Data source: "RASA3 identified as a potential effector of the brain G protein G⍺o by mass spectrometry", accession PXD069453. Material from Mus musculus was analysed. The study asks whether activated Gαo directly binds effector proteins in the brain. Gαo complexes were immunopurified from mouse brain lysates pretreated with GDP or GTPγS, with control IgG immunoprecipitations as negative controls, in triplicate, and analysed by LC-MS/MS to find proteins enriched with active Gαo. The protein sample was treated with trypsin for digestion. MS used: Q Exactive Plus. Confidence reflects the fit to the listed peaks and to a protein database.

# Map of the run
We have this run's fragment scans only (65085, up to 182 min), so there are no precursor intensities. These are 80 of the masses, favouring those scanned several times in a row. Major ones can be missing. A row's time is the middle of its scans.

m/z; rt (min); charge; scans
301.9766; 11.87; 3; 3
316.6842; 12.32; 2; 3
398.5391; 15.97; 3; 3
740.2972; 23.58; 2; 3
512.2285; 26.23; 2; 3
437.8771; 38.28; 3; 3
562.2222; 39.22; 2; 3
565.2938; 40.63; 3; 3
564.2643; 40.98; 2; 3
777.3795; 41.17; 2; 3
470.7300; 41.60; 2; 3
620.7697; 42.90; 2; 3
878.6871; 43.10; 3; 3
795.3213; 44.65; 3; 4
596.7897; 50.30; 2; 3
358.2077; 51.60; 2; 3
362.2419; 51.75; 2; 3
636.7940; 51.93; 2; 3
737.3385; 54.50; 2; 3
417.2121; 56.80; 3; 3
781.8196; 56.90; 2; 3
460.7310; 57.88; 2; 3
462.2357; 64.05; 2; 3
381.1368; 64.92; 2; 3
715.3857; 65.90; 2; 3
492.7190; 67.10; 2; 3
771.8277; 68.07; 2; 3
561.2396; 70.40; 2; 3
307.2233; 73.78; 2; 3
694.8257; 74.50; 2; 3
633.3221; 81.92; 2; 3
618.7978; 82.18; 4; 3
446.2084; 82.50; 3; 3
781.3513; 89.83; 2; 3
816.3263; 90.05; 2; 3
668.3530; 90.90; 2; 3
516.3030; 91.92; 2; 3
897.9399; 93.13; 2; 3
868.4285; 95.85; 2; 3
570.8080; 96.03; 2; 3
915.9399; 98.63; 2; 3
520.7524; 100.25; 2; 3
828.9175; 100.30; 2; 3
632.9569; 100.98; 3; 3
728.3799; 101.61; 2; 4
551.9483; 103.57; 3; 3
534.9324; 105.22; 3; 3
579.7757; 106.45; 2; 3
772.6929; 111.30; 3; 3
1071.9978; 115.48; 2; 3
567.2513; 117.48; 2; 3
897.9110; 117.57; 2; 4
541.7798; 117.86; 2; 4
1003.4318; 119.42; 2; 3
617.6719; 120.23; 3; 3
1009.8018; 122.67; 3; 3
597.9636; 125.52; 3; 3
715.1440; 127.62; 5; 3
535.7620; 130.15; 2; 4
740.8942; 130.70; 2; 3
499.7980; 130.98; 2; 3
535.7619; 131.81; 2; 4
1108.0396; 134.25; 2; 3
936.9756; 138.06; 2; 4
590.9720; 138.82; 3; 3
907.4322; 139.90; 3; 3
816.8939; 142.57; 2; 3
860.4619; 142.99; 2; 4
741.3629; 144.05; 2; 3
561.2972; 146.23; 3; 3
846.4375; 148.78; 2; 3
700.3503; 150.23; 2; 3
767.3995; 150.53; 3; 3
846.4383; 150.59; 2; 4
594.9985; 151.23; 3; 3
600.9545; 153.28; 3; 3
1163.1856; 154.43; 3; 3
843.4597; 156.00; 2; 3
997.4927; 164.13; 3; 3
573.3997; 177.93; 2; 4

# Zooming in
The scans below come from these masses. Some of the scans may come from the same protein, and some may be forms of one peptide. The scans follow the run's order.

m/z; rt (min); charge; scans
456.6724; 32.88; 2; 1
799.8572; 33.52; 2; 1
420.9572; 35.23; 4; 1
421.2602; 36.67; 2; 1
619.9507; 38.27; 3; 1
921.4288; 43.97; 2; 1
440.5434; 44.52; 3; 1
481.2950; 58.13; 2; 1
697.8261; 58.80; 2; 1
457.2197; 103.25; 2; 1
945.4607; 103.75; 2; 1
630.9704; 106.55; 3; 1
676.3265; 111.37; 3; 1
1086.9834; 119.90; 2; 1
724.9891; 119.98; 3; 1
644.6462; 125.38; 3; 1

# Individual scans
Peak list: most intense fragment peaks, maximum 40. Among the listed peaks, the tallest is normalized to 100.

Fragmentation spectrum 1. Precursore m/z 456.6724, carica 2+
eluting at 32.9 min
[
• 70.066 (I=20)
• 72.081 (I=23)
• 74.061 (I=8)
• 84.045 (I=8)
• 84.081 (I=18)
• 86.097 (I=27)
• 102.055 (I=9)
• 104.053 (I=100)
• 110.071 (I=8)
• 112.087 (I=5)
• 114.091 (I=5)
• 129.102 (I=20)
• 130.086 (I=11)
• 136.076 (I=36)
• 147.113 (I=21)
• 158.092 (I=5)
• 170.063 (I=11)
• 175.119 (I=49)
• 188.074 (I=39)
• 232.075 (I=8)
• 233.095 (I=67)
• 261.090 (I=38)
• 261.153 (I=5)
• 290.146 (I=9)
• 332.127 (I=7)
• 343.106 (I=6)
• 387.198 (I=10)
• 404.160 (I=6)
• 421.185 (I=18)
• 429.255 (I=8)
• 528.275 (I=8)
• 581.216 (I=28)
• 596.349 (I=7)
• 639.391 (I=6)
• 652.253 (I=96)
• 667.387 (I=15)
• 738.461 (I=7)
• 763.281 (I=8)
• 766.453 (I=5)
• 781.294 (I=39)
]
Best hit: MEAC(+57.02)MDR
Confidence: confident
From: Guanine nucleotide-binding protein G(I)/G(S)/G(O) subunit gamma-4 (Gng4, P50153)
Marked peaks:
[
• 70.066 (I=20) [unassigned]
• 72.081 (I=23) [unassigned]
• 74.061 (I=8) [unassigned]
• 84.045 (I=8) [imm. E-18]
• 84.081 (I=18) [unassigned]
• 86.097 (I=27) [unassigned]
• 102.055 (I=9) [imm. E]
• 104.053 (I=100) [imm. M]
• 110.071 (I=8) [unassigned]
• 112.087 (I=5) [imm. R-17]
• 114.091 (I=5) [unassigned]
• 129.102 (I=20) [unassigned]
• 130.086 (I=11) [unassigned]
• 136.076 (I=36) [unassigned]
• 147.113 (I=21) [unassigned]
• 158.092 (I=5) [y(1)-17]
• 170.063 (I=11) [unassigned]
• 175.119 (I=49) [y(1)]
• 188.074 (I=39) [unassigned]
• 232.075 (I=8) [AC(+57.02) internal]
• 233.095 (I=67) [a(2)]
• 261.090 (I=38) [b(2)]
• 261.153 (I=5) [unassigned]
• 290.146 (I=9) [y(2)]
• 332.127 (I=7) [b(3)]
• 343.106 (I=6) [unassigned]
• 387.198 (I=10) [unassigned]
• 404.160 (I=6) [y(3)-17]
• 421.185 (I=18) [y(3)]
• 429.255 (I=8) [unassigned]
• 528.275 (I=8) [unassigned]
• 581.216 (I=28) [y(4)]
• 596.349 (I=7) [unassigned]
• 639.391 (I=6) [unassigned]
• 652.253 (I=96) [y(5)]
• 667.387 (I=15) [unassigned]
• 738.461 (I=7) [unassigned]
• 763.281 (I=8) [y(6)-18]
• 766.453 (I=5) [unassigned]
• 781.294 (I=39) [y(6)]
]

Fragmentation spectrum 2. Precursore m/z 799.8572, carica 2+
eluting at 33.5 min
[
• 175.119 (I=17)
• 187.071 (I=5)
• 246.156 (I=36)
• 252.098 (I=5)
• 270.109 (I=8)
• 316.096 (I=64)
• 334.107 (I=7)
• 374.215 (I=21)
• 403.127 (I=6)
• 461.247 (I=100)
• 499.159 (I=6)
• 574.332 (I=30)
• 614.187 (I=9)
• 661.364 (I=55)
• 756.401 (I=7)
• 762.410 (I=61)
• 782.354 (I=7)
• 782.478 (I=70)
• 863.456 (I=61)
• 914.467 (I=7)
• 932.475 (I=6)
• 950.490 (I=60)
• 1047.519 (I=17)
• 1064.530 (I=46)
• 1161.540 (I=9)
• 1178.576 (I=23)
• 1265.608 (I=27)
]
Best hit: EGM(+15.99)SNNSTTSISQAR
Confidence: confident
From: Guanine nucleotide-binding protein G(I)/G(S)/G(O) subunit gamma-4 (Gng4, P50153)
Marked peaks:
[
• 175.119 (I=17) [y(1)]
• 187.071 (I=5) [b(2)]
• 246.156 (I=36) [y(2)]
• 252.098 (I=5) [unassigned]
• 270.109 (I=8) [b(3)-64]
• 316.096 (I=64) [b(3)-18]
• 334.107 (I=7) [b(3)]
• 374.215 (I=21) [y(3)]
• 403.127 (I=6) [b(4)-18]
• 461.247 (I=100) [y(4)]
• 499.159 (I=6) [unassigned]
• 574.332 (I=30) [y(5)]
• 614.187 (I=9) [unassigned]
• 661.364 (I=55) [y(6)]
• 756.401 (I=7) [unassigned]
• 762.410 (I=61) [y(7)]
• 782.354 (I=7) [unassigned]
• 782.478 (I=70) [unassigned]
• 863.456 (I=61) [y(8)]
• 914.467 (I=7) [unassigned]
• 932.475 (I=6) [y(9)-18]
• 950.490 (I=60) [y(9)]
• 1047.519 (I=17) [unassigned]
• 1064.530 (I=46) [y(10)]
• 1161.540 (I=9) [y(11)-17]
• 1178.576 (I=23) [y(11)]
• 1265.608 (I=27) [y(12)]
]

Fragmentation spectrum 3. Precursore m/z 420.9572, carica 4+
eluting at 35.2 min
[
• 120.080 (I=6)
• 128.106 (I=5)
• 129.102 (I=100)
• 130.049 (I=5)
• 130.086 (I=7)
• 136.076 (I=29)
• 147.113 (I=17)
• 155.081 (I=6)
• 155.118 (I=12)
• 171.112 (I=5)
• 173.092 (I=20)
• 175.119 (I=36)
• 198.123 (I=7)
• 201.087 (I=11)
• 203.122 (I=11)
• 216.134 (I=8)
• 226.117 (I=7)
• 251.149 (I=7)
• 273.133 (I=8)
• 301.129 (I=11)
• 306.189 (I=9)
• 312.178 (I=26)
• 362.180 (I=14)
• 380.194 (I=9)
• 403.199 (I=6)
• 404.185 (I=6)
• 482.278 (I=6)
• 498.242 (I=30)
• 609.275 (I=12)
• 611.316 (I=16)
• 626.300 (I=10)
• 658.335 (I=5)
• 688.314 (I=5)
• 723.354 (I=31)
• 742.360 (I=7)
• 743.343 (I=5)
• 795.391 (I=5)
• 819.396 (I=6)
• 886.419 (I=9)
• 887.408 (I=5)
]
Best hit: SKAEELHYPQGEHR
Confidence: confident
From: Reticulocalbin-2 (Rcn2, Q8BP92)
Marked peaks:
[
• 120.080 (I=6) [unassigned]
• 128.106 (I=5) [unassigned]
• 129.102 (I=100) [unassigned]
• 130.049 (I=5) [unassigned]
• 130.086 (I=7) [unassigned]
• 136.076 (I=29) [imm. Y]
• 147.113 (I=17) [unassigned]
• 155.081 (I=6) [unassigned]
• 155.118 (I=12) [unassigned]
• 171.112 (I=5) [unassigned]
• 173.092 (I=20) [AE-28 internal]
• 175.119 (I=36) [y(1)]
• 198.123 (I=7) [b(2)-18]
• 201.087 (I=11) [AE internal]
• 203.122 (I=11) [unassigned]
• 216.134 (I=8) [b(2)]
• 226.117 (I=7) [PQ internal]
• 251.149 (I=7) [LH internal]
• 273.133 (I=8) [b(5)(2+)]
• 301.129 (I=11) [HY internal]
• 306.189 (I=9) [unassigned]
• 312.178 (I=26) [y(2)]
• 362.180 (I=14) [y(6)(2+)]
• 380.194 (I=9) [ELH internal]
• 403.199 (I=6) [unassigned]
• 404.185 (I=6) [unassigned]
• 482.278 (I=6) [unassigned]
• 498.242 (I=30) [y(4)]
• 609.275 (I=12) [y(5)-17]
• 611.316 (I=16) [unassigned]
• 626.300 (I=10) [y(5)]
• 658.335 (I=5) [b(6)]
• 688.314 (I=5) [unassigned]
• 723.354 (I=31) [y(6)]
• 742.360 (I=7) [unassigned]
• 743.343 (I=5) [unassigned]
• 795.391 (I=5) [unassigned]
• 819.396 (I=6) [unassigned]
• 886.419 (I=9) [y(7)]
• 887.408 (I=5) [unassigned]
]

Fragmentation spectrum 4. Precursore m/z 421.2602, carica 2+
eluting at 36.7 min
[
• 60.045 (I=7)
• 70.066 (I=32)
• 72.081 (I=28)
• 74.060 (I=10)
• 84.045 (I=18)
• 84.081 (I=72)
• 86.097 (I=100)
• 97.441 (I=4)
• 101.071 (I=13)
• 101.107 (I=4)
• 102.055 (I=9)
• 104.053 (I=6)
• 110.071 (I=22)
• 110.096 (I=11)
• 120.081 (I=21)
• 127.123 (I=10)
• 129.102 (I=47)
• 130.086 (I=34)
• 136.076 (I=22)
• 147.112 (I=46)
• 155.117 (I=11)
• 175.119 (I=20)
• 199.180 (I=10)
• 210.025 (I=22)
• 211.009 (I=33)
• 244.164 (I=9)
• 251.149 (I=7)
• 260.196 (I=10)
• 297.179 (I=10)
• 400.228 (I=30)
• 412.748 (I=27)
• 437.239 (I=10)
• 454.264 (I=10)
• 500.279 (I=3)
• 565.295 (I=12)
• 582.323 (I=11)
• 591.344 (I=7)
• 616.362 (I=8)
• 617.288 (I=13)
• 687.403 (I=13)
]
Best hit: (+26.02)-KAVEQLK
Confidence: probable
From: Guanine nucleotide-binding protein G(I)/G(S)/G(O) subunit gamma-4 (Gng4, P50153)
Marked peaks:
[
• 60.045 (I=7) [unassigned]
• 70.066 (I=32) [unassigned]
• 72.081 (I=28) [imm. V]
• 74.060 (I=10) [unassigned]
• 84.045 (I=18) [imm. E-18]
• 84.081 (I=72) [imm. K-17]
• 86.097 (I=100) [imm. L/I]
• 97.441 (I=4) [unassigned]
• 101.071 (I=13) [imm. Q]
• 101.107 (I=4) [imm. K]
• 102.055 (I=9) [imm. E]
• 104.053 (I=6) [unassigned]
• 110.071 (I=22) [unassigned]
• 110.096 (I=11) [unassigned]
• 120.081 (I=21) [unassigned]
• 127.123 (I=10) [a(1)]
• 129.102 (I=47) [y(1)-18]
• 130.086 (I=34) [y(1)-17]
• 136.076 (I=22) [unassigned]
• 147.112 (I=46) [y(1)]
• 155.117 (I=11) [b(1)]
• 175.119 (I=20) [unassigned]
• 199.180 (I=10) [unassigned]
• 210.025 (I=22) [unassigned]
• 211.009 (I=33) [unassigned]
• 244.164 (I=9) [unassigned]
• 251.149 (I=7) [unassigned]
• 260.196 (I=10) [y(2)]
• 297.179 (I=10) [unassigned]
• 400.228 (I=30) [unassigned]
• 412.748 (I=27) [prec-17(2+)]
• 437.239 (I=10) [b(4)-17]
• 454.264 (I=10) [b(4)]
• 500.279 (I=3) [unassigned]
• 565.295 (I=12) [b(5)-17]
• 582.323 (I=11) [b(5)]
• 591.344 (I=7) [unassigned]
• 616.362 (I=8) [y(5)]
• 617.288 (I=13) [unassigned]
• 687.403 (I=13) [y(6)]
]

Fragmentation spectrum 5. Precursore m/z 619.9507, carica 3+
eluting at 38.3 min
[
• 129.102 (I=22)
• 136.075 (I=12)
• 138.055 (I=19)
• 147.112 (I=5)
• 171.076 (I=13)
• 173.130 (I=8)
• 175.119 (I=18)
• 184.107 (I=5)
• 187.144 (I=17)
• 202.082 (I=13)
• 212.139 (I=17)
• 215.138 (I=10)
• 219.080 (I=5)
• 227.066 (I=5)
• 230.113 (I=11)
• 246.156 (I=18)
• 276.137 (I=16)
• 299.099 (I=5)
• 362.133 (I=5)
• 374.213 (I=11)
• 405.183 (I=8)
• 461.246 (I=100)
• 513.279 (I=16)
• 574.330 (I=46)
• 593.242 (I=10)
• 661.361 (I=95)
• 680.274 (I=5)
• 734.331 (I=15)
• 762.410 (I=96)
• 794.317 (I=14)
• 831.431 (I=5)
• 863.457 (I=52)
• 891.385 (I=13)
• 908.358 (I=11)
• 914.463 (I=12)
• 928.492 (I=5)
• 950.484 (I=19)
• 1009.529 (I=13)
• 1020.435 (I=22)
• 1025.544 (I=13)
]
Against scan 2, this peptide measures about 259.13 Da heavier. The peaks in common include that scan's y(2), y(3), y(4), y(5), y(6), y(7), y(8) and y(9). Shifted by that mass: that scan's b(3) to 593.24 (b(5) here).
Best hit: M(+15.99)KEGMSNNSTTSISQAR
Confidence: confident
From: Guanine nucleotide-binding protein G(I)/G(S)/G(O) subunit gamma-4 (Gng4, P50153)
Marked peaks:
[
• 129.102 (I=22) [unassigned]
• 136.075 (I=12) [unassigned]
• 138.055 (I=19) [unassigned]
• 147.112 (I=5) [unassigned]
• 171.076 (I=13) [unassigned]
• 173.130 (I=8) [unassigned]
• 175.119 (I=18) [y(1)]
• 184.107 (I=5) [unassigned]
• 187.144 (I=17) [unassigned]
• 202.082 (I=13) [SN internal]
• 212.139 (I=17) [b(2)-64]
• 215.138 (I=10) [unassigned]
• 219.080 (I=5) [MS internal]
• 227.066 (I=5) [unassigned]
• 230.113 (I=11) [unassigned]
• 246.156 (I=18) [y(2)]
• 276.137 (I=16) [b(2)]
• 299.099 (I=5) [unassigned]
• 362.133 (I=5) [unassigned]
• 374.213 (I=11) [y(3)]
• 405.183 (I=8) [b(3)]
• 461.246 (I=100) [y(4)]
• 513.279 (I=16) [unassigned]
• 574.330 (I=46) [y(5)]
• 593.242 (I=10) [b(5)]
• 661.361 (I=95) [y(6)]
• 680.274 (I=5) [b(6)]
• 734.331 (I=15) [unassigned]
• 762.410 (I=96) [y(7)]
• 794.317 (I=14) [b(7)]
• 831.431 (I=5) [unassigned]
• 863.457 (I=52) [y(8)]
• 891.385 (I=13) [unassigned]
• 908.358 (I=11) [b(8)]
• 914.463 (I=12) [unassigned]
• 928.492 (I=5) [unassigned]
• 950.484 (I=19) [y(9)]
• 1009.529 (I=13) [unassigned]
• 1020.435 (I=22) [unassigned]
• 1025.544 (I=13) [unassigned]
]

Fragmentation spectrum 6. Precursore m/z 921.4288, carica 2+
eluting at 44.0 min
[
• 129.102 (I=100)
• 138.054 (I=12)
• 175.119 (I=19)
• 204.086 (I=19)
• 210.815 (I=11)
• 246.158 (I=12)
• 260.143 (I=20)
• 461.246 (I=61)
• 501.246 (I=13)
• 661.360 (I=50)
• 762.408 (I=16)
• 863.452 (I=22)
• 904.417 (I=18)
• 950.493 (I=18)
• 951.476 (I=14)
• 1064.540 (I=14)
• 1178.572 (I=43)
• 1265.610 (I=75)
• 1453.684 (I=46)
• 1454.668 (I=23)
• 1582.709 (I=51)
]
Compared with scan 5, the neutral mass is about 15.99 Da lighter. The peaks in common include scan 5's y(1), y(2), y(4), y(6), y(7), y(8) and y(9). Shifted by that mass: that scan's b(2) to 260.14.
Best hit: MKEGMSNNSTTSISQAR
Confidence: confident
From: Guanine nucleotide-binding protein G(I)/G(S)/G(O) subunit gamma-4 (Gng4, P50153)
Marked peaks:
[
• 129.102 (I=100) [unassigned]
• 138.054 (I=12) [unassigned]
• 175.119 (I=19) [y(1)]
• 204.086 (I=19) [unassigned]
• 210.815 (I=11) [unassigned]
• 246.158 (I=12) [y(2)]
• 260.143 (I=20) [b(2)]
• 461.246 (I=61) [y(4)]
• 501.246 (I=13) [unassigned]
• 661.360 (I=50) [y(6)]
• 762.408 (I=16) [y(7)]
• 863.452 (I=22) [y(8)]
• 904.417 (I=18) [unassigned]
• 950.493 (I=18) [y(9)]
• 951.476 (I=14) [unassigned]
• 1064.540 (I=14) [y(10)]
• 1178.572 (I=43) [y(11)]
• 1265.610 (I=75) [y(12)]
• 1453.684 (I=46) [y(14)]
• 1454.668 (I=23) [unassigned]
• 1582.709 (I=51) [y(15)]
]

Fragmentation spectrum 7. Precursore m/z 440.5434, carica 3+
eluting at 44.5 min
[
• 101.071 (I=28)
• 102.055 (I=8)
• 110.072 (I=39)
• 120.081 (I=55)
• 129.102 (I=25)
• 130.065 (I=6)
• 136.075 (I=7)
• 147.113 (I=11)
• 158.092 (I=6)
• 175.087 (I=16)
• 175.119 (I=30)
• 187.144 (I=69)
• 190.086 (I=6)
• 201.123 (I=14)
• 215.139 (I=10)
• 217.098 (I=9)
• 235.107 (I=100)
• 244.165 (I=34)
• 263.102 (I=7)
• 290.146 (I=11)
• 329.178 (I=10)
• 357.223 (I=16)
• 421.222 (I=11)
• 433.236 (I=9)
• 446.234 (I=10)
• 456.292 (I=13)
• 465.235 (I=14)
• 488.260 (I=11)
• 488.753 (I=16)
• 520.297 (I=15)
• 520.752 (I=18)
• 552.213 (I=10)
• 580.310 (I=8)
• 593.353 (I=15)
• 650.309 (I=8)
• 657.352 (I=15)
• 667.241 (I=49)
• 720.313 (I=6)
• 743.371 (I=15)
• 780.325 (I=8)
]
Best hit: DFQSGQHVM(+15.99)VR
Confidence: confident
From: Vesicle-fusing ATPase (Nsf, P46460)
Marked peaks:
[
• 101.071 (I=28) [imm. Q]
• 102.055 (I=8) [unassigned]
• 110.072 (I=39) [imm. H]
• 120.081 (I=55) [imm. F]
• 129.102 (I=25) [unassigned]
• 130.065 (I=6) [unassigned]
• 136.075 (I=7) [unassigned]
• 147.113 (I=11) [unassigned]
• 158.092 (I=6) [y(1)-17]
• 175.087 (I=16) [unassigned]
• 175.119 (I=30) [y(1)]
• 187.144 (I=69) [unassigned]
• 190.086 (I=6) [unassigned]
• 201.123 (I=14) [unassigned]
• 215.139 (I=10) [unassigned]
• 217.098 (I=9) [unassigned]
• 235.107 (I=100) [a(2)]
• 244.165 (I=34) [unassigned]
• 263.102 (I=7) [b(2)]
• 290.146 (I=11) [unassigned]
• 329.178 (I=10) [y(5)(2+)]
• 357.223 (I=16) [y(3)-64]
• 421.222 (I=11) [y(3)]
• 433.236 (I=9) [y(8)-64(2+)]
• 446.234 (I=10) [unassigned]
• 456.292 (I=13) [y(4)-64]
• 465.235 (I=14) [y(8)(2+)]
• 488.260 (I=11) [unassigned]
• 488.753 (I=16) [unassigned]
• 520.297 (I=15) [unassigned]
• 520.752 (I=18) [y(9)-17(2+)]
• 552.213 (I=10) [unassigned]
• 580.310 (I=8) [unassigned]
• 593.353 (I=15) [y(5)-64]
• 650.309 (I=8) [unassigned]
• 657.352 (I=15) [y(5)]
• 667.241 (I=49) [unassigned]
• 720.313 (I=6) [unassigned]
• 743.371 (I=15) [unassigned]
• 780.325 (I=8) [unassigned]
]

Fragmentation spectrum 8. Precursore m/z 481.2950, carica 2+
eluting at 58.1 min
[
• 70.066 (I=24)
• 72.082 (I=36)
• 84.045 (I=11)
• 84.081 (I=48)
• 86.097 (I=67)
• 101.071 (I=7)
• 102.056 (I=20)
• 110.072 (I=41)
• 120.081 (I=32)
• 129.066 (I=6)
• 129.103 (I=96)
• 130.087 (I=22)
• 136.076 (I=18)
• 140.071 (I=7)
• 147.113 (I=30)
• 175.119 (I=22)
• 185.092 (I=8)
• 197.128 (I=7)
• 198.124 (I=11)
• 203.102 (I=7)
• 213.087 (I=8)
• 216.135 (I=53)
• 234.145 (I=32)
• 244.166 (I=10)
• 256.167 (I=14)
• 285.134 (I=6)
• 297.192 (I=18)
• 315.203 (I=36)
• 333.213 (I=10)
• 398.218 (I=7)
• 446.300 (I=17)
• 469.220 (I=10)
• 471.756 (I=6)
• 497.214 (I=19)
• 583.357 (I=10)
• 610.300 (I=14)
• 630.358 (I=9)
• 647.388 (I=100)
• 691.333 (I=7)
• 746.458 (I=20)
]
Best hit: SKVPYIVR
Confidence: probable
From: Breakpoint cluster region protein (Bcr, Q6PAJ1) (or a close relative)
Marked peaks:
[
• 70.066 (I=24) [imm. P]
• 72.082 (I=36) [imm. V]
• 84.045 (I=11) [unassigned]
• 84.081 (I=48) [imm. K-17]
• 86.097 (I=67) [imm. L/I]
• 101.071 (I=7) [unassigned]
• 102.056 (I=20) [unassigned]
• 110.072 (I=41) [unassigned]
• 120.081 (I=32) [unassigned]
• 129.066 (I=6) [unassigned]
• 129.103 (I=96) [unassigned]
• 130.087 (I=22) [unassigned]
• 136.076 (I=18) [imm. Y]
• 140.071 (I=7) [unassigned]
• 147.113 (I=30) [unassigned]
• 175.119 (I=22) [y(1)]
• 185.092 (I=8) [unassigned]
• 197.128 (I=7) [VP internal]
• 198.124 (I=11) [b(2)-18]
• 203.102 (I=7) [unassigned]
• 213.087 (I=8) [unassigned]
• 216.135 (I=53) [b(2)]
• 234.145 (I=32) [unassigned]
• 244.166 (I=10) [unassigned]
• 256.167 (I=14) [unassigned]
• 285.134 (I=6) [unassigned]
• 297.192 (I=18) [b(3)-18]
• 315.203 (I=36) [b(3)]
• 333.213 (I=10) [unassigned]
• 398.218 (I=7) [unassigned]
• 446.300 (I=17) [unassigned]
• 469.220 (I=10) [unassigned]
• 471.756 (I=6) [unassigned]
• 497.214 (I=19) [unassigned]
• 583.357 (I=10) [unassigned]
• 610.300 (I=14) [unassigned]
• 630.358 (I=9) [y(5)-17]
• 647.388 (I=100) [y(5)]
• 691.333 (I=7) [unassigned]
• 746.458 (I=20) [y(6)]
]

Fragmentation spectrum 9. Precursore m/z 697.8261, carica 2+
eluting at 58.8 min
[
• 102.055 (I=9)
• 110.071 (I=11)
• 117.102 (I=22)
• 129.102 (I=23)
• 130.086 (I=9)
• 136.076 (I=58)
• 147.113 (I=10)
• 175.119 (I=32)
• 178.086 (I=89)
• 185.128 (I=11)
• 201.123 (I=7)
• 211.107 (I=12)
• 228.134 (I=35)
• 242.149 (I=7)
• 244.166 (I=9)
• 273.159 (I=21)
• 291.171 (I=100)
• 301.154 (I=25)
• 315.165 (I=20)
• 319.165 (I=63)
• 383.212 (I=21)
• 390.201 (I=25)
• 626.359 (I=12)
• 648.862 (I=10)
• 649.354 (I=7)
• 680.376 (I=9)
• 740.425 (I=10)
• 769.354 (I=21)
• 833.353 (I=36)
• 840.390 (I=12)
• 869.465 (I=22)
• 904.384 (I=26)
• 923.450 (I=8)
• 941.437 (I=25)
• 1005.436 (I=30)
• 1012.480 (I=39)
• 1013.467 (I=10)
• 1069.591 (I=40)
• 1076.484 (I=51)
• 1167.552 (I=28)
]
Best hit: (+42.01)-YLATASTM(+15.99)DHAR
Confidence: likely
From: Isoform 4 of Myelin basic protein (Mbp, P04370-4) (or a close relative), if the peptide is right
Marked peaks:
[
• 102.055 (I=9) [unassigned]
• 110.071 (I=11) [imm. H]
• 117.102 (I=22) [unassigned]
• 129.102 (I=23) [unassigned]
• 130.086 (I=9) [unassigned]
• 136.076 (I=58) [imm. Y]
• 147.113 (I=10) [unassigned]
• 175.119 (I=32) [y(1)]
• 178.086 (I=89) [a(1)]
• 185.128 (I=11) [LA internal]
• 201.123 (I=7) [unassigned]
• 211.107 (I=12) [unassigned]
• 228.134 (I=35) [unassigned]
• 242.149 (I=7) [unassigned]
• 244.166 (I=9) [unassigned]
• 273.159 (I=21) [unassigned]
• 291.171 (I=100) [a(2)]
• 301.154 (I=25) [b(2)-18]
• 315.165 (I=20) [unassigned]
• 319.165 (I=63) [b(2)]
• 383.212 (I=21) [y(3)]
• 390.201 (I=25) [b(3)]
• 626.359 (I=12) [unassigned]
• 648.862 (I=10) [unassigned]
• 649.354 (I=7) [unassigned]
• 680.376 (I=9) [unassigned]
• 740.425 (I=10) [unassigned]
• 769.354 (I=21) [y(7)-64]
• 833.353 (I=36) [y(7)]
• 840.390 (I=12) [y(8)-64]
• 869.465 (I=22) [unassigned]
• 904.384 (I=26) [y(8)]
• 923.450 (I=8) [unassigned]
• 941.437 (I=25) [y(9)-64]
• 1005.436 (I=30) [y(9)]
• 1012.480 (I=39) [y(10)-64]
• 1013.467 (I=10) [unassigned]
• 1069.591 (I=40) [unassigned]
• 1076.484 (I=51) [y(10)]
• 1167.552 (I=28) [unassigned]
]

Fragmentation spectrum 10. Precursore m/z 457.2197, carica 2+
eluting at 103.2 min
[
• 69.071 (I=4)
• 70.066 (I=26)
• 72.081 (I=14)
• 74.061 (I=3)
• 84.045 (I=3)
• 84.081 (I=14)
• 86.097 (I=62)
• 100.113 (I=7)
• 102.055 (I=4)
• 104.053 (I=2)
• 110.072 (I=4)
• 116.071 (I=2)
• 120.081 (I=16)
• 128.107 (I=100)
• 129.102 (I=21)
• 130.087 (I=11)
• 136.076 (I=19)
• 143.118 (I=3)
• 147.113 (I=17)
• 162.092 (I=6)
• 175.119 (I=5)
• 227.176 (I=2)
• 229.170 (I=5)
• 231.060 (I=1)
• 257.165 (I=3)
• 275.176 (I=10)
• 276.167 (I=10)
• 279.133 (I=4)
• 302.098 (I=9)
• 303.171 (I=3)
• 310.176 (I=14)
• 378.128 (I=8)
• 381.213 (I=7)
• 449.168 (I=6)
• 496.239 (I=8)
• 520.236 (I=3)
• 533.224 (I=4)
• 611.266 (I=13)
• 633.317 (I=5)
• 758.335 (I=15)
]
Best hit: (+42.01)-IFDDAYK
Confidence: probable
From: Vesicle-fusing ATPase (Nsf, P46460)
Marked peaks:
[
• 69.071 (I=4) [unassigned]
• 70.066 (I=26) [unassigned]
• 72.081 (I=14) [unassigned]
• 74.061 (I=3) [unassigned]
• 84.045 (I=3) [unassigned]
• 84.081 (I=14) [imm. K-17]
• 86.097 (I=62) [imm. L/I]
• 100.113 (I=7) [unassigned]
• 102.055 (I=4) [unassigned]
• 104.053 (I=2) [unassigned]
• 110.072 (I=4) [unassigned]
• 116.071 (I=2) [unassigned]
• 120.081 (I=16) [imm. F]
• 128.107 (I=100) [a(1)]
• 129.102 (I=21) [y(1)-18]
• 130.087 (I=11) [y(1)-17]
• 136.076 (I=19) [imm. Y]
• 143.118 (I=3) [unassigned]
• 147.113 (I=17) [y(1)]
• 162.092 (I=6) [unassigned]
• 175.119 (I=5) [unassigned]
• 227.176 (I=2) [unassigned]
• 229.170 (I=5) [unassigned]
• 231.060 (I=1) [DD internal]
• 257.165 (I=3) [unassigned]
• 275.176 (I=10) [a(2)]
• 276.167 (I=10) [unassigned]
• 279.133 (I=4) [unassigned]
• 302.098 (I=9) [DDA internal]
• 303.171 (I=3) [b(2)]
• 310.176 (I=14) [y(2)]
• 378.128 (I=8) [FDD internal]
• 381.213 (I=7) [y(3)]
• 449.168 (I=6) [FDDA internal]
• 496.239 (I=8) [y(4)]
• 520.236 (I=3) [unassigned]
• 533.224 (I=4) [b(4)]
• 611.266 (I=13) [y(5)]
• 633.317 (I=5) [unassigned]
• 758.335 (I=15) [y(6)]
]

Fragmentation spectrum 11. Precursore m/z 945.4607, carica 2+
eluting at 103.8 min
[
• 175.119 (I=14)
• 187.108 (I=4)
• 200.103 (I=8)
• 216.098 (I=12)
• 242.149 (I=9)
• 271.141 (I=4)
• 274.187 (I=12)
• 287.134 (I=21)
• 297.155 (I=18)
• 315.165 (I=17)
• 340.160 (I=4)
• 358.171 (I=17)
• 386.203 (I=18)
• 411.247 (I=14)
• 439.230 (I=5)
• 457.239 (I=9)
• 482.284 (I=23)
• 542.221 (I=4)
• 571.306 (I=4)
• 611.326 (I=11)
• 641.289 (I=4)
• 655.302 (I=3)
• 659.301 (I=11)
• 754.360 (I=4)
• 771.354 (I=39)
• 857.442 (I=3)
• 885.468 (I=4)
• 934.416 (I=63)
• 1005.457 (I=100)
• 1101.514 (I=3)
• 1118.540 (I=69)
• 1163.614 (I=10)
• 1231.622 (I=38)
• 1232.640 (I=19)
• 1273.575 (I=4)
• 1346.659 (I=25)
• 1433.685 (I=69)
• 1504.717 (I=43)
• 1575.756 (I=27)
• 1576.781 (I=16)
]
Best hit: VSQAASDLLAYC(+57.02)EAHVR
Confidence: confident
From: Guanine nucleotide-binding protein G(I)/G(S)/G(O) subunit gamma-4 (Gng4, P50153)
Marked peaks:
[
• 175.119 (I=14) [y(1)]
• 187.108 (I=4) [b(2)]
• 200.103 (I=8) [QA internal]
• 216.098 (I=12) [SQ internal]
• 242.149 (I=9) [unassigned]
• 271.141 (I=4) [QAA internal]
• 274.187 (I=12) [y(2)]
• 287.134 (I=21) [SQA internal]
• 297.155 (I=18) [b(3)-18]
• 315.165 (I=17) [b(3)]
• 340.160 (I=4) [unassigned]
• 358.171 (I=17) [SQAA internal]
• 386.203 (I=18) [b(4)]
• 411.247 (I=14) [y(3)]
• 439.230 (I=5) [b(5)-18]
• 457.239 (I=9) [b(5)]
• 482.284 (I=23) [y(4)]
• 542.221 (I=4) [unassigned]
• 571.306 (I=4) [unassigned]
• 611.326 (I=11) [y(5)]
• 641.289 (I=4) [b(7)-18]
• 655.302 (I=3) [unassigned]
• 659.301 (I=11) [b(7)]
• 754.360 (I=4) [unassigned]
• 771.354 (I=39) [y(6)]
• 857.442 (I=3) [unassigned]
• 885.468 (I=4) [b(9)]
• 934.416 (I=63) [y(7)]
• 1005.457 (I=100) [y(8)]
• 1101.514 (I=3) [y(9)-17]
• 1118.540 (I=69) [y(9)]
• 1163.614 (I=10) [unassigned]
• 1231.622 (I=38) [y(10)]
• 1232.640 (I=19) [unassigned]
• 1273.575 (I=4) [unassigned]
• 1346.659 (I=25) [y(11)]
• 1433.685 (I=69) [y(12)]
• 1504.717 (I=43) [y(13)]
• 1575.756 (I=27) [y(14)]
• 1576.781 (I=16) [unassigned]
]

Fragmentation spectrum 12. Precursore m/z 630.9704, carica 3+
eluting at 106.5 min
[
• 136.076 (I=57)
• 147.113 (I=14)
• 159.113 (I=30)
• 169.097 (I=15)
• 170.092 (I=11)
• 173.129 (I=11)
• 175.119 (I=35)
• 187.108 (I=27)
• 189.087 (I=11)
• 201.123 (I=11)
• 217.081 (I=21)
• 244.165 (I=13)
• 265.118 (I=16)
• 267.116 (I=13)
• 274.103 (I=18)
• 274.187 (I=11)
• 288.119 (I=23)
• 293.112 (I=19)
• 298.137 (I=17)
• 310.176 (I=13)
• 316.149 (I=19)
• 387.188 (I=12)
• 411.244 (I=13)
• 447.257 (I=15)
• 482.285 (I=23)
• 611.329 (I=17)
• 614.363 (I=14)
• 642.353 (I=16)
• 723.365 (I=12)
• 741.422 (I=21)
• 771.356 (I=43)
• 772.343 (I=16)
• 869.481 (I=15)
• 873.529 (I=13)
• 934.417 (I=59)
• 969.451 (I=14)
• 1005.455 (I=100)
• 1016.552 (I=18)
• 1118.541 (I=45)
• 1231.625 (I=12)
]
Compared with scan 11, this peptide measures about 0.98 Da heavier. The peaks in common include that scan's y(3), y(4), y(5), y(6), y(7), y(8), y(9) and y(10). Shifted by that mass: that scan's b(3) to 316.15, b(4) to 387.19.
Best hit: VSQ(+0.98)AASDLLAYC(+57.02)EAHVR
Confidence: confident
From: Guanine nucleotide-binding protein G(I)/G(S)/G(O) subunit gamma-4 (Gng4, P50153)
Marked peaks:
[
• 136.076 (I=57) [imm. Y]
• 147.113 (I=14) [unassigned]
• 159.113 (I=30) [a(2)]
• 169.097 (I=15) [b(2)-18]
• 170.092 (I=11) [unassigned]
• 173.129 (I=11) [unassigned]
• 175.119 (I=35) [y(1)]
• 187.108 (I=27) [b(2)]
• 189.087 (I=11) [SQ(+0.98)-28 internal]
• 201.123 (I=11) [unassigned]
• 217.081 (I=21) [SQ(+0.98) internal]
• 244.165 (I=13) [unassigned]
• 265.118 (I=16) [unassigned]
• 267.116 (I=13) [unassigned]
• 274.103 (I=18) [ASD internal]
• 274.187 (I=11) [y(2)]
• 288.119 (I=23) [SQ(+0.98)A internal]
• 293.112 (I=19) [unassigned]
• 298.137 (I=17) [b(3)-18]
• 310.176 (I=13) [unassigned]
• 316.149 (I=19) [b(3)]
• 387.188 (I=12) [b(4)]
• 411.244 (I=13) [y(3)]
• 447.257 (I=15) [unassigned]
• 482.285 (I=23) [y(4)]
• 611.329 (I=17) [y(5)]
• 614.363 (I=14) [unassigned]
• 642.353 (I=16) [unassigned]
• 723.365 (I=12) [unassigned]
• 741.422 (I=21) [unassigned]
• 771.356 (I=43) [y(6)]
• 772.343 (I=16) [unassigned]
• 869.481 (I=15) [unassigned]
• 873.529 (I=13) [unassigned]
• 934.417 (I=59) [y(7)]
• 969.451 (I=14) [unassigned]
• 1005.455 (I=100) [y(8)]
• 1016.552 (I=18) [unassigned]
• 1118.541 (I=45) [y(9)]
• 1231.625 (I=12) [y(10)]
]

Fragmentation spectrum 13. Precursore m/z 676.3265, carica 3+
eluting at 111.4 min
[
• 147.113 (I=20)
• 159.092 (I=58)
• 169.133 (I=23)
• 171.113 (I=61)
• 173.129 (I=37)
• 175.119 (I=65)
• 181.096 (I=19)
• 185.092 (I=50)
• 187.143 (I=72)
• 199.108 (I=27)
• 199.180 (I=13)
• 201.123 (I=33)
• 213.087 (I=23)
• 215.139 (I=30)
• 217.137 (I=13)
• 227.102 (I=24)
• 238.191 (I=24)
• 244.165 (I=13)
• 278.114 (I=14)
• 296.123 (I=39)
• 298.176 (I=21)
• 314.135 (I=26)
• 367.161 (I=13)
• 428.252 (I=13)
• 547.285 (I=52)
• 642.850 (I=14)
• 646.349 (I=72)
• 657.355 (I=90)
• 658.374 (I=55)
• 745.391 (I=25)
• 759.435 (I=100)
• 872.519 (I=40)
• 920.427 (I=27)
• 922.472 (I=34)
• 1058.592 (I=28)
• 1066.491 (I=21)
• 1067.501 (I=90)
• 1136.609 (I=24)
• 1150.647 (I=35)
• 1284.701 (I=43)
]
Best hit: DPTANEDPEWILVEKDR
Confidence: confident
From: Reticulocalbin-2 (Rcn2, Q8BP92)
Marked peaks:
[
• 147.113 (I=20) [unassigned]
• 159.092 (I=58) [imm. W]
• 169.133 (I=23) [unassigned]
• 171.113 (I=61) [PT-28 internal]
• 173.129 (I=37) [unassigned]
• 175.119 (I=65) [y(1)]
• 181.096 (I=19) [PT-18 internal]
• 185.092 (I=50) [a(2)]
• 187.143 (I=72) [unassigned]
• 199.108 (I=27) [PT internal]
• 199.180 (I=13) [unassigned]
• 201.123 (I=33) [unassigned]
• 213.087 (I=23) [b(2)]
• 215.139 (I=30) [unassigned]
• 217.137 (I=13) [unassigned]
• 227.102 (I=24) [PE internal]
• 238.191 (I=24) [unassigned]
• 244.165 (I=13) [unassigned]
• 278.114 (I=14) [unassigned]
• 296.123 (I=39) [b(3)-18]
• 298.176 (I=21) [unassigned]
• 314.135 (I=26) [b(3)]
• 367.161 (I=13) [b(4)-18]
• 428.252 (I=13) [y(7)-17(2+)]
• 547.285 (I=52) [y(4)]
• 642.850 (I=14) [y(10)(2+)]
• 646.349 (I=72) [y(5)]
• 657.355 (I=90) [unassigned]
• 658.374 (I=55) [unassigned]
• 745.391 (I=25) [unassigned]
• 759.435 (I=100) [y(6)]
• 872.519 (I=40) [y(7)]
• 920.427 (I=27) [unassigned]
• 922.472 (I=34) [unassigned]
• 1058.592 (I=28) [y(8)]
• 1066.491 (I=21) [unassigned]
• 1067.501 (I=90) [unassigned]
• 1136.609 (I=24) [unassigned]
• 1150.647 (I=35) [unassigned]
• 1284.701 (I=43) [y(10)]
]

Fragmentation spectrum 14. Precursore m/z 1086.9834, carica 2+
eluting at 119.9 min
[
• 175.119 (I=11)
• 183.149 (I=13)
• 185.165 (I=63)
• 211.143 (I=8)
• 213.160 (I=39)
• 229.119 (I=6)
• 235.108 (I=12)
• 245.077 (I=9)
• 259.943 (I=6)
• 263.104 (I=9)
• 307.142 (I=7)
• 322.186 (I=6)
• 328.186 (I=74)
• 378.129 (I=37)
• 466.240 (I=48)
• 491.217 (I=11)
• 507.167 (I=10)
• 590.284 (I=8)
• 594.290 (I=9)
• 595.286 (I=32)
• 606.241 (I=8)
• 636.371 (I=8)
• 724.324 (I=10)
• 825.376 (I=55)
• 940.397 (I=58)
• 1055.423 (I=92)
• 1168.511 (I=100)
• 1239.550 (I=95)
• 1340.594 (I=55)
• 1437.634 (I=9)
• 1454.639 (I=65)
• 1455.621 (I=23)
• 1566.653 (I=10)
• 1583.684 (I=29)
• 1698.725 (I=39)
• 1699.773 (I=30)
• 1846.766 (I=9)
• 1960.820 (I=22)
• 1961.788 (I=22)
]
Best hit: VIDFDENTALDDTEEGSFR
Confidence: confident
From: Reticulocalbin-2 (Rcn2, Q8BP92)
Marked peaks:
[
• 175.119 (I=11) [y(1)]
• 183.149 (I=13) [unassigned]
• 185.165 (I=63) [a(2)]
• 211.143 (I=8) [unassigned]
• 213.160 (I=39) [b(2)]
• 229.119 (I=6) [ID internal]
• 235.108 (I=12) [SF internal]
• 245.077 (I=9) [DE internal]
• 259.943 (I=6) [unassigned]
• 263.104 (I=9) [DF internal]
• 307.142 (I=7) [unassigned]
• 322.186 (I=6) [y(2)]
• 328.186 (I=74) [b(3)]
• 378.129 (I=37) [DFD internal]
• 466.240 (I=48) [y(4)]
• 491.217 (I=11) [IDFD internal]
• 507.167 (I=10) [unassigned]
• 590.284 (I=8) [b(5)]
• 594.290 (I=9) [unassigned]
• 595.286 (I=32) [y(5)]
• 606.241 (I=8) [unassigned]
• 636.371 (I=8) [unassigned]
• 724.324 (I=10) [y(6)]
• 825.376 (I=55) [y(7)]
• 940.397 (I=58) [y(8)]
• 1055.423 (I=92) [y(9)]
• 1168.511 (I=100) [y(10)]
• 1239.550 (I=95) [y(11)]
• 1340.594 (I=55) [y(12)]
• 1437.634 (I=9) [unassigned]
• 1454.639 (I=65) [y(13)]
• 1455.621 (I=23) [unassigned]
• 1566.653 (I=10) [y(14)-17]
• 1583.684 (I=29) [y(14)]
• 1698.725 (I=39) [y(15)]
• 1699.773 (I=30) [unassigned]
• 1846.766 (I=9) [unassigned]
• 1960.820 (I=22) [y(17)]
• 1961.788 (I=22) [unassigned]
]

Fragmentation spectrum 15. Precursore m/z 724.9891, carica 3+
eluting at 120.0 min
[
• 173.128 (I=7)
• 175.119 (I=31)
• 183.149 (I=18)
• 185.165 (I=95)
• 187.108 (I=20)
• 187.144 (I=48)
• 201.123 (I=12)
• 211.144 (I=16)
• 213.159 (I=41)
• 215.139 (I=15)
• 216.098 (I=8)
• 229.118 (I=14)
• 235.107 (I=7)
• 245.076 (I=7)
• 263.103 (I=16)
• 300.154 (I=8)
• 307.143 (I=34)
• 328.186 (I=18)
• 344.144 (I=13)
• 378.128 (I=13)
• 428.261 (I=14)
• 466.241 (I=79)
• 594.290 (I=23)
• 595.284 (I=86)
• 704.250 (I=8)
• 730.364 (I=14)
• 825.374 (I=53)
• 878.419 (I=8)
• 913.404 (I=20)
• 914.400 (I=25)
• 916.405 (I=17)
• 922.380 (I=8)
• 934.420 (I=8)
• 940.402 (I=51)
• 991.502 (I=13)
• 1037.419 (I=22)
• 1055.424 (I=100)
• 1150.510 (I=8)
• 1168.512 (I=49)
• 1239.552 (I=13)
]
Same neutral mass as scan 14, at another charge and at about the same time. Recurring here: scan 14's y(1), y(4), y(5), y(7), y(8), y(9), y(10) and y(11).
Best hit: VIDFDENTALDDTEEGSFR
Confidence: confident
From: Reticulocalbin-2 (Rcn2, Q8BP92)
Marked peaks:
[
• 173.128 (I=7) [unassigned]
• 175.119 (I=31) [y(1)]
• 183.149 (I=18) [unassigned]
• 185.165 (I=95) [a(2)]
• 187.108 (I=20) [unassigned]
• 187.144 (I=48) [unassigned]
• 201.123 (I=12) [ID-28 internal]
• 211.144 (I=16) [unassigned]
• 213.159 (I=41) [b(2)]
• 215.139 (I=15) [unassigned]
• 216.098 (I=8) [NT internal]
• 229.118 (I=14) [ID internal]
• 235.107 (I=7) [SF internal]
• 245.076 (I=7) [DE internal]
• 263.103 (I=16) [DF internal]
• 300.154 (I=8) [ALD internal]
• 307.143 (I=34) [unassigned]
• 328.186 (I=18) [b(3)]
• 344.144 (I=13) [LDD internal]
• 378.128 (I=13) [DFD internal]
• 428.261 (I=14) [unassigned]
• 466.241 (I=79) [y(4)]
• 594.290 (I=23) [unassigned]
• 595.284 (I=86) [y(5)]
• 704.250 (I=8) [unassigned]
• 730.364 (I=14) [unassigned]
• 825.374 (I=53) [y(7)]
• 878.419 (I=8) [unassigned]
• 913.404 (I=20) [unassigned]
• 914.400 (I=25) [unassigned]
• 916.405 (I=17) [b(8)-18]
• 922.380 (I=8) [unassigned]
• 934.420 (I=8) [b(8)]
• 940.402 (I=51) [y(8)]
• 991.502 (I=13) [unassigned]
• 1037.419 (I=22) [y(9)-18]
• 1055.424 (I=100) [y(9)]
• 1150.510 (I=8) [y(10)-18]
• 1168.512 (I=49) [y(10)]
• 1239.552 (I=13) [y(11)]
]

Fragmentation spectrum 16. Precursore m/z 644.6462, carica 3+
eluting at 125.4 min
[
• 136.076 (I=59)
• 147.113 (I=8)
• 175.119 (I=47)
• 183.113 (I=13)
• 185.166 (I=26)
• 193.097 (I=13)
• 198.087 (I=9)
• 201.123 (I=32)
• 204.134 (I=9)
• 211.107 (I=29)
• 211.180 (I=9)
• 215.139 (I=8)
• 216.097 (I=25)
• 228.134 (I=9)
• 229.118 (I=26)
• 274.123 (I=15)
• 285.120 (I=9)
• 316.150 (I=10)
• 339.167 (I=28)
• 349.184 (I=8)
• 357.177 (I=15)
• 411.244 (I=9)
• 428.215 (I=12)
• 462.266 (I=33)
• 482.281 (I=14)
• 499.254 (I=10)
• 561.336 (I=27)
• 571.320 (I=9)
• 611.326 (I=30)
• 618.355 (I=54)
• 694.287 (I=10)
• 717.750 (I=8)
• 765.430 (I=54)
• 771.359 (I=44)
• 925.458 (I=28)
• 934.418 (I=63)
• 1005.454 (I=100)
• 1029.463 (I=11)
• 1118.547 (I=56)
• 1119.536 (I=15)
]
Compared with scan 11, the neutral mass is about 42.01 Da heavier. Recurring here: that scan's y(1), y(3), y(4), y(5), y(6), y(7), y(8) and y(9). Moved by the same mass: that scan's b(2) to 229.12, b(3) to 357.18, b(4) to 428.22, b(5) to 499.25.
Best hit: (+42.01)-VSQAASDLLAYC(+57.02)EAHVR
Confidence: probable
From: Guanine nucleotide-binding protein G(I)/G(S)/G(O) subunit gamma-4 (Gng4, P50153)
Marked peaks:
[
• 136.076 (I=59) [imm. Y]
• 147.113 (I=8) [unassigned]
• 175.119 (I=47) [y(1)]
• 183.113 (I=13) [unassigned]
• 185.166 (I=26) [unassigned]
• 193.097 (I=13) [unassigned]
• 198.087 (I=9) [SQ-18 internal]
• 201.123 (I=32) [a(2)]
• 204.134 (I=9) [unassigned]
• 211.107 (I=29) [b(2)-18]
• 211.180 (I=9) [unassigned]
• 215.139 (I=8) [unassigned]
• 216.097 (I=25) [SQ internal]
• 228.134 (I=9) [unassigned]
• 229.118 (I=26) [b(2)]
• 274.123 (I=15) [unassigned]
• 285.120 (I=9) [unassigned]
• 316.150 (I=10) [SDL internal]
• 339.167 (I=28) [b(3)-18]
• 349.184 (I=8) [unassigned]
• 357.177 (I=15) [b(3)]
• 411.244 (I=9) [y(3)]
• 428.215 (I=12) [b(4)]
• 462.266 (I=33) [unassigned]
• 482.281 (I=14) [y(4)]
• 499.254 (I=10) [b(5)]
• 561.336 (I=27) [unassigned]
• 571.320 (I=9) [unassigned]
• 611.326 (I=30) [y(5)]
• 618.355 (I=54) [unassigned]
• 694.287 (I=10) [unassigned]
• 717.750 (I=8) [unassigned]
• 765.430 (I=54) [unassigned]
• 771.359 (I=44) [y(6)]
• 925.458 (I=28) [unassigned]
• 934.418 (I=63) [y(7)]
• 1005.454 (I=100) [y(8)]
• 1029.463 (I=11) [unassigned]
• 1118.547 (I=56) [y(9)]
• 1119.536 (I=15) [unassigned]
]

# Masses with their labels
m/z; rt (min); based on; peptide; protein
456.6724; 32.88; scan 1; MEAC(+57.02)MDR; Gng4
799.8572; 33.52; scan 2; EGM(+15.99)SNNSTTSISQAR; Gng4
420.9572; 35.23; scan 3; SKAEELHYPQGEHR; Rcn2
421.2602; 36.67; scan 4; (+26.02)-KAVEQLK; Gng4
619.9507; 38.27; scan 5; M(+15.99)KEGMSNNSTTSISQAR; Gng4
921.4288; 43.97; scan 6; MKEGMSNNSTTSISQAR; Gng4
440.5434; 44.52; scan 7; DFQSGQHVM(+15.99)VR; Nsf
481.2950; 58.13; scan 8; SKVPYIVR; Bcr (or a close relative)
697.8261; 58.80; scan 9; (+42.01)-YLATASTM(+15.99)DHAR (uncertain); Mbp (or a close relative), if the peptide is right
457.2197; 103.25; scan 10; (+42.01)-IFDDAYK; Nsf
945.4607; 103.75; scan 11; VSQAASDLLAYC(+57.02)EAHVR; Gng4
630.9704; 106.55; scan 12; VSQ(+0.98)AASDLLAYC(+57.02)EAHVR; Gng4
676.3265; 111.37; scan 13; DPTANEDPEWILVEKDR; Rcn2
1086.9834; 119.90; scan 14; VIDFDENTALDDTEEGSFR; Rcn2
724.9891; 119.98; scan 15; VIDFDENTALDDTEEGSFR; Rcn2
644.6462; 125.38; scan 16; (+42.01)-VSQAASDLLAYC(+57.02)EAHVR; Gng4

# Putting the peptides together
- Scans 1, 2, 4, 5, 6, 11, 12 and 16: 5 peptides of Guanine nucleotide-binding protein G(I)/G(S)/G(O) subunit gamma-4 (Gng4, P50153). These scans cover residues 1-31 and 34-50 of its 75 residues.
- Scans 3, 13, 14 and 15: 3 peptides of Reticulocalbin-2 (Rcn2, Q8BP92). These scans cover residues 26-39, 133-151 and 221-237 of its 320 residues.
- Scans 7 and 10: 2 peptides of Vesicle-fusing ATPase (Nsf, P46460). These scans cover residues 28-38 and 588-594 of its 744 residues.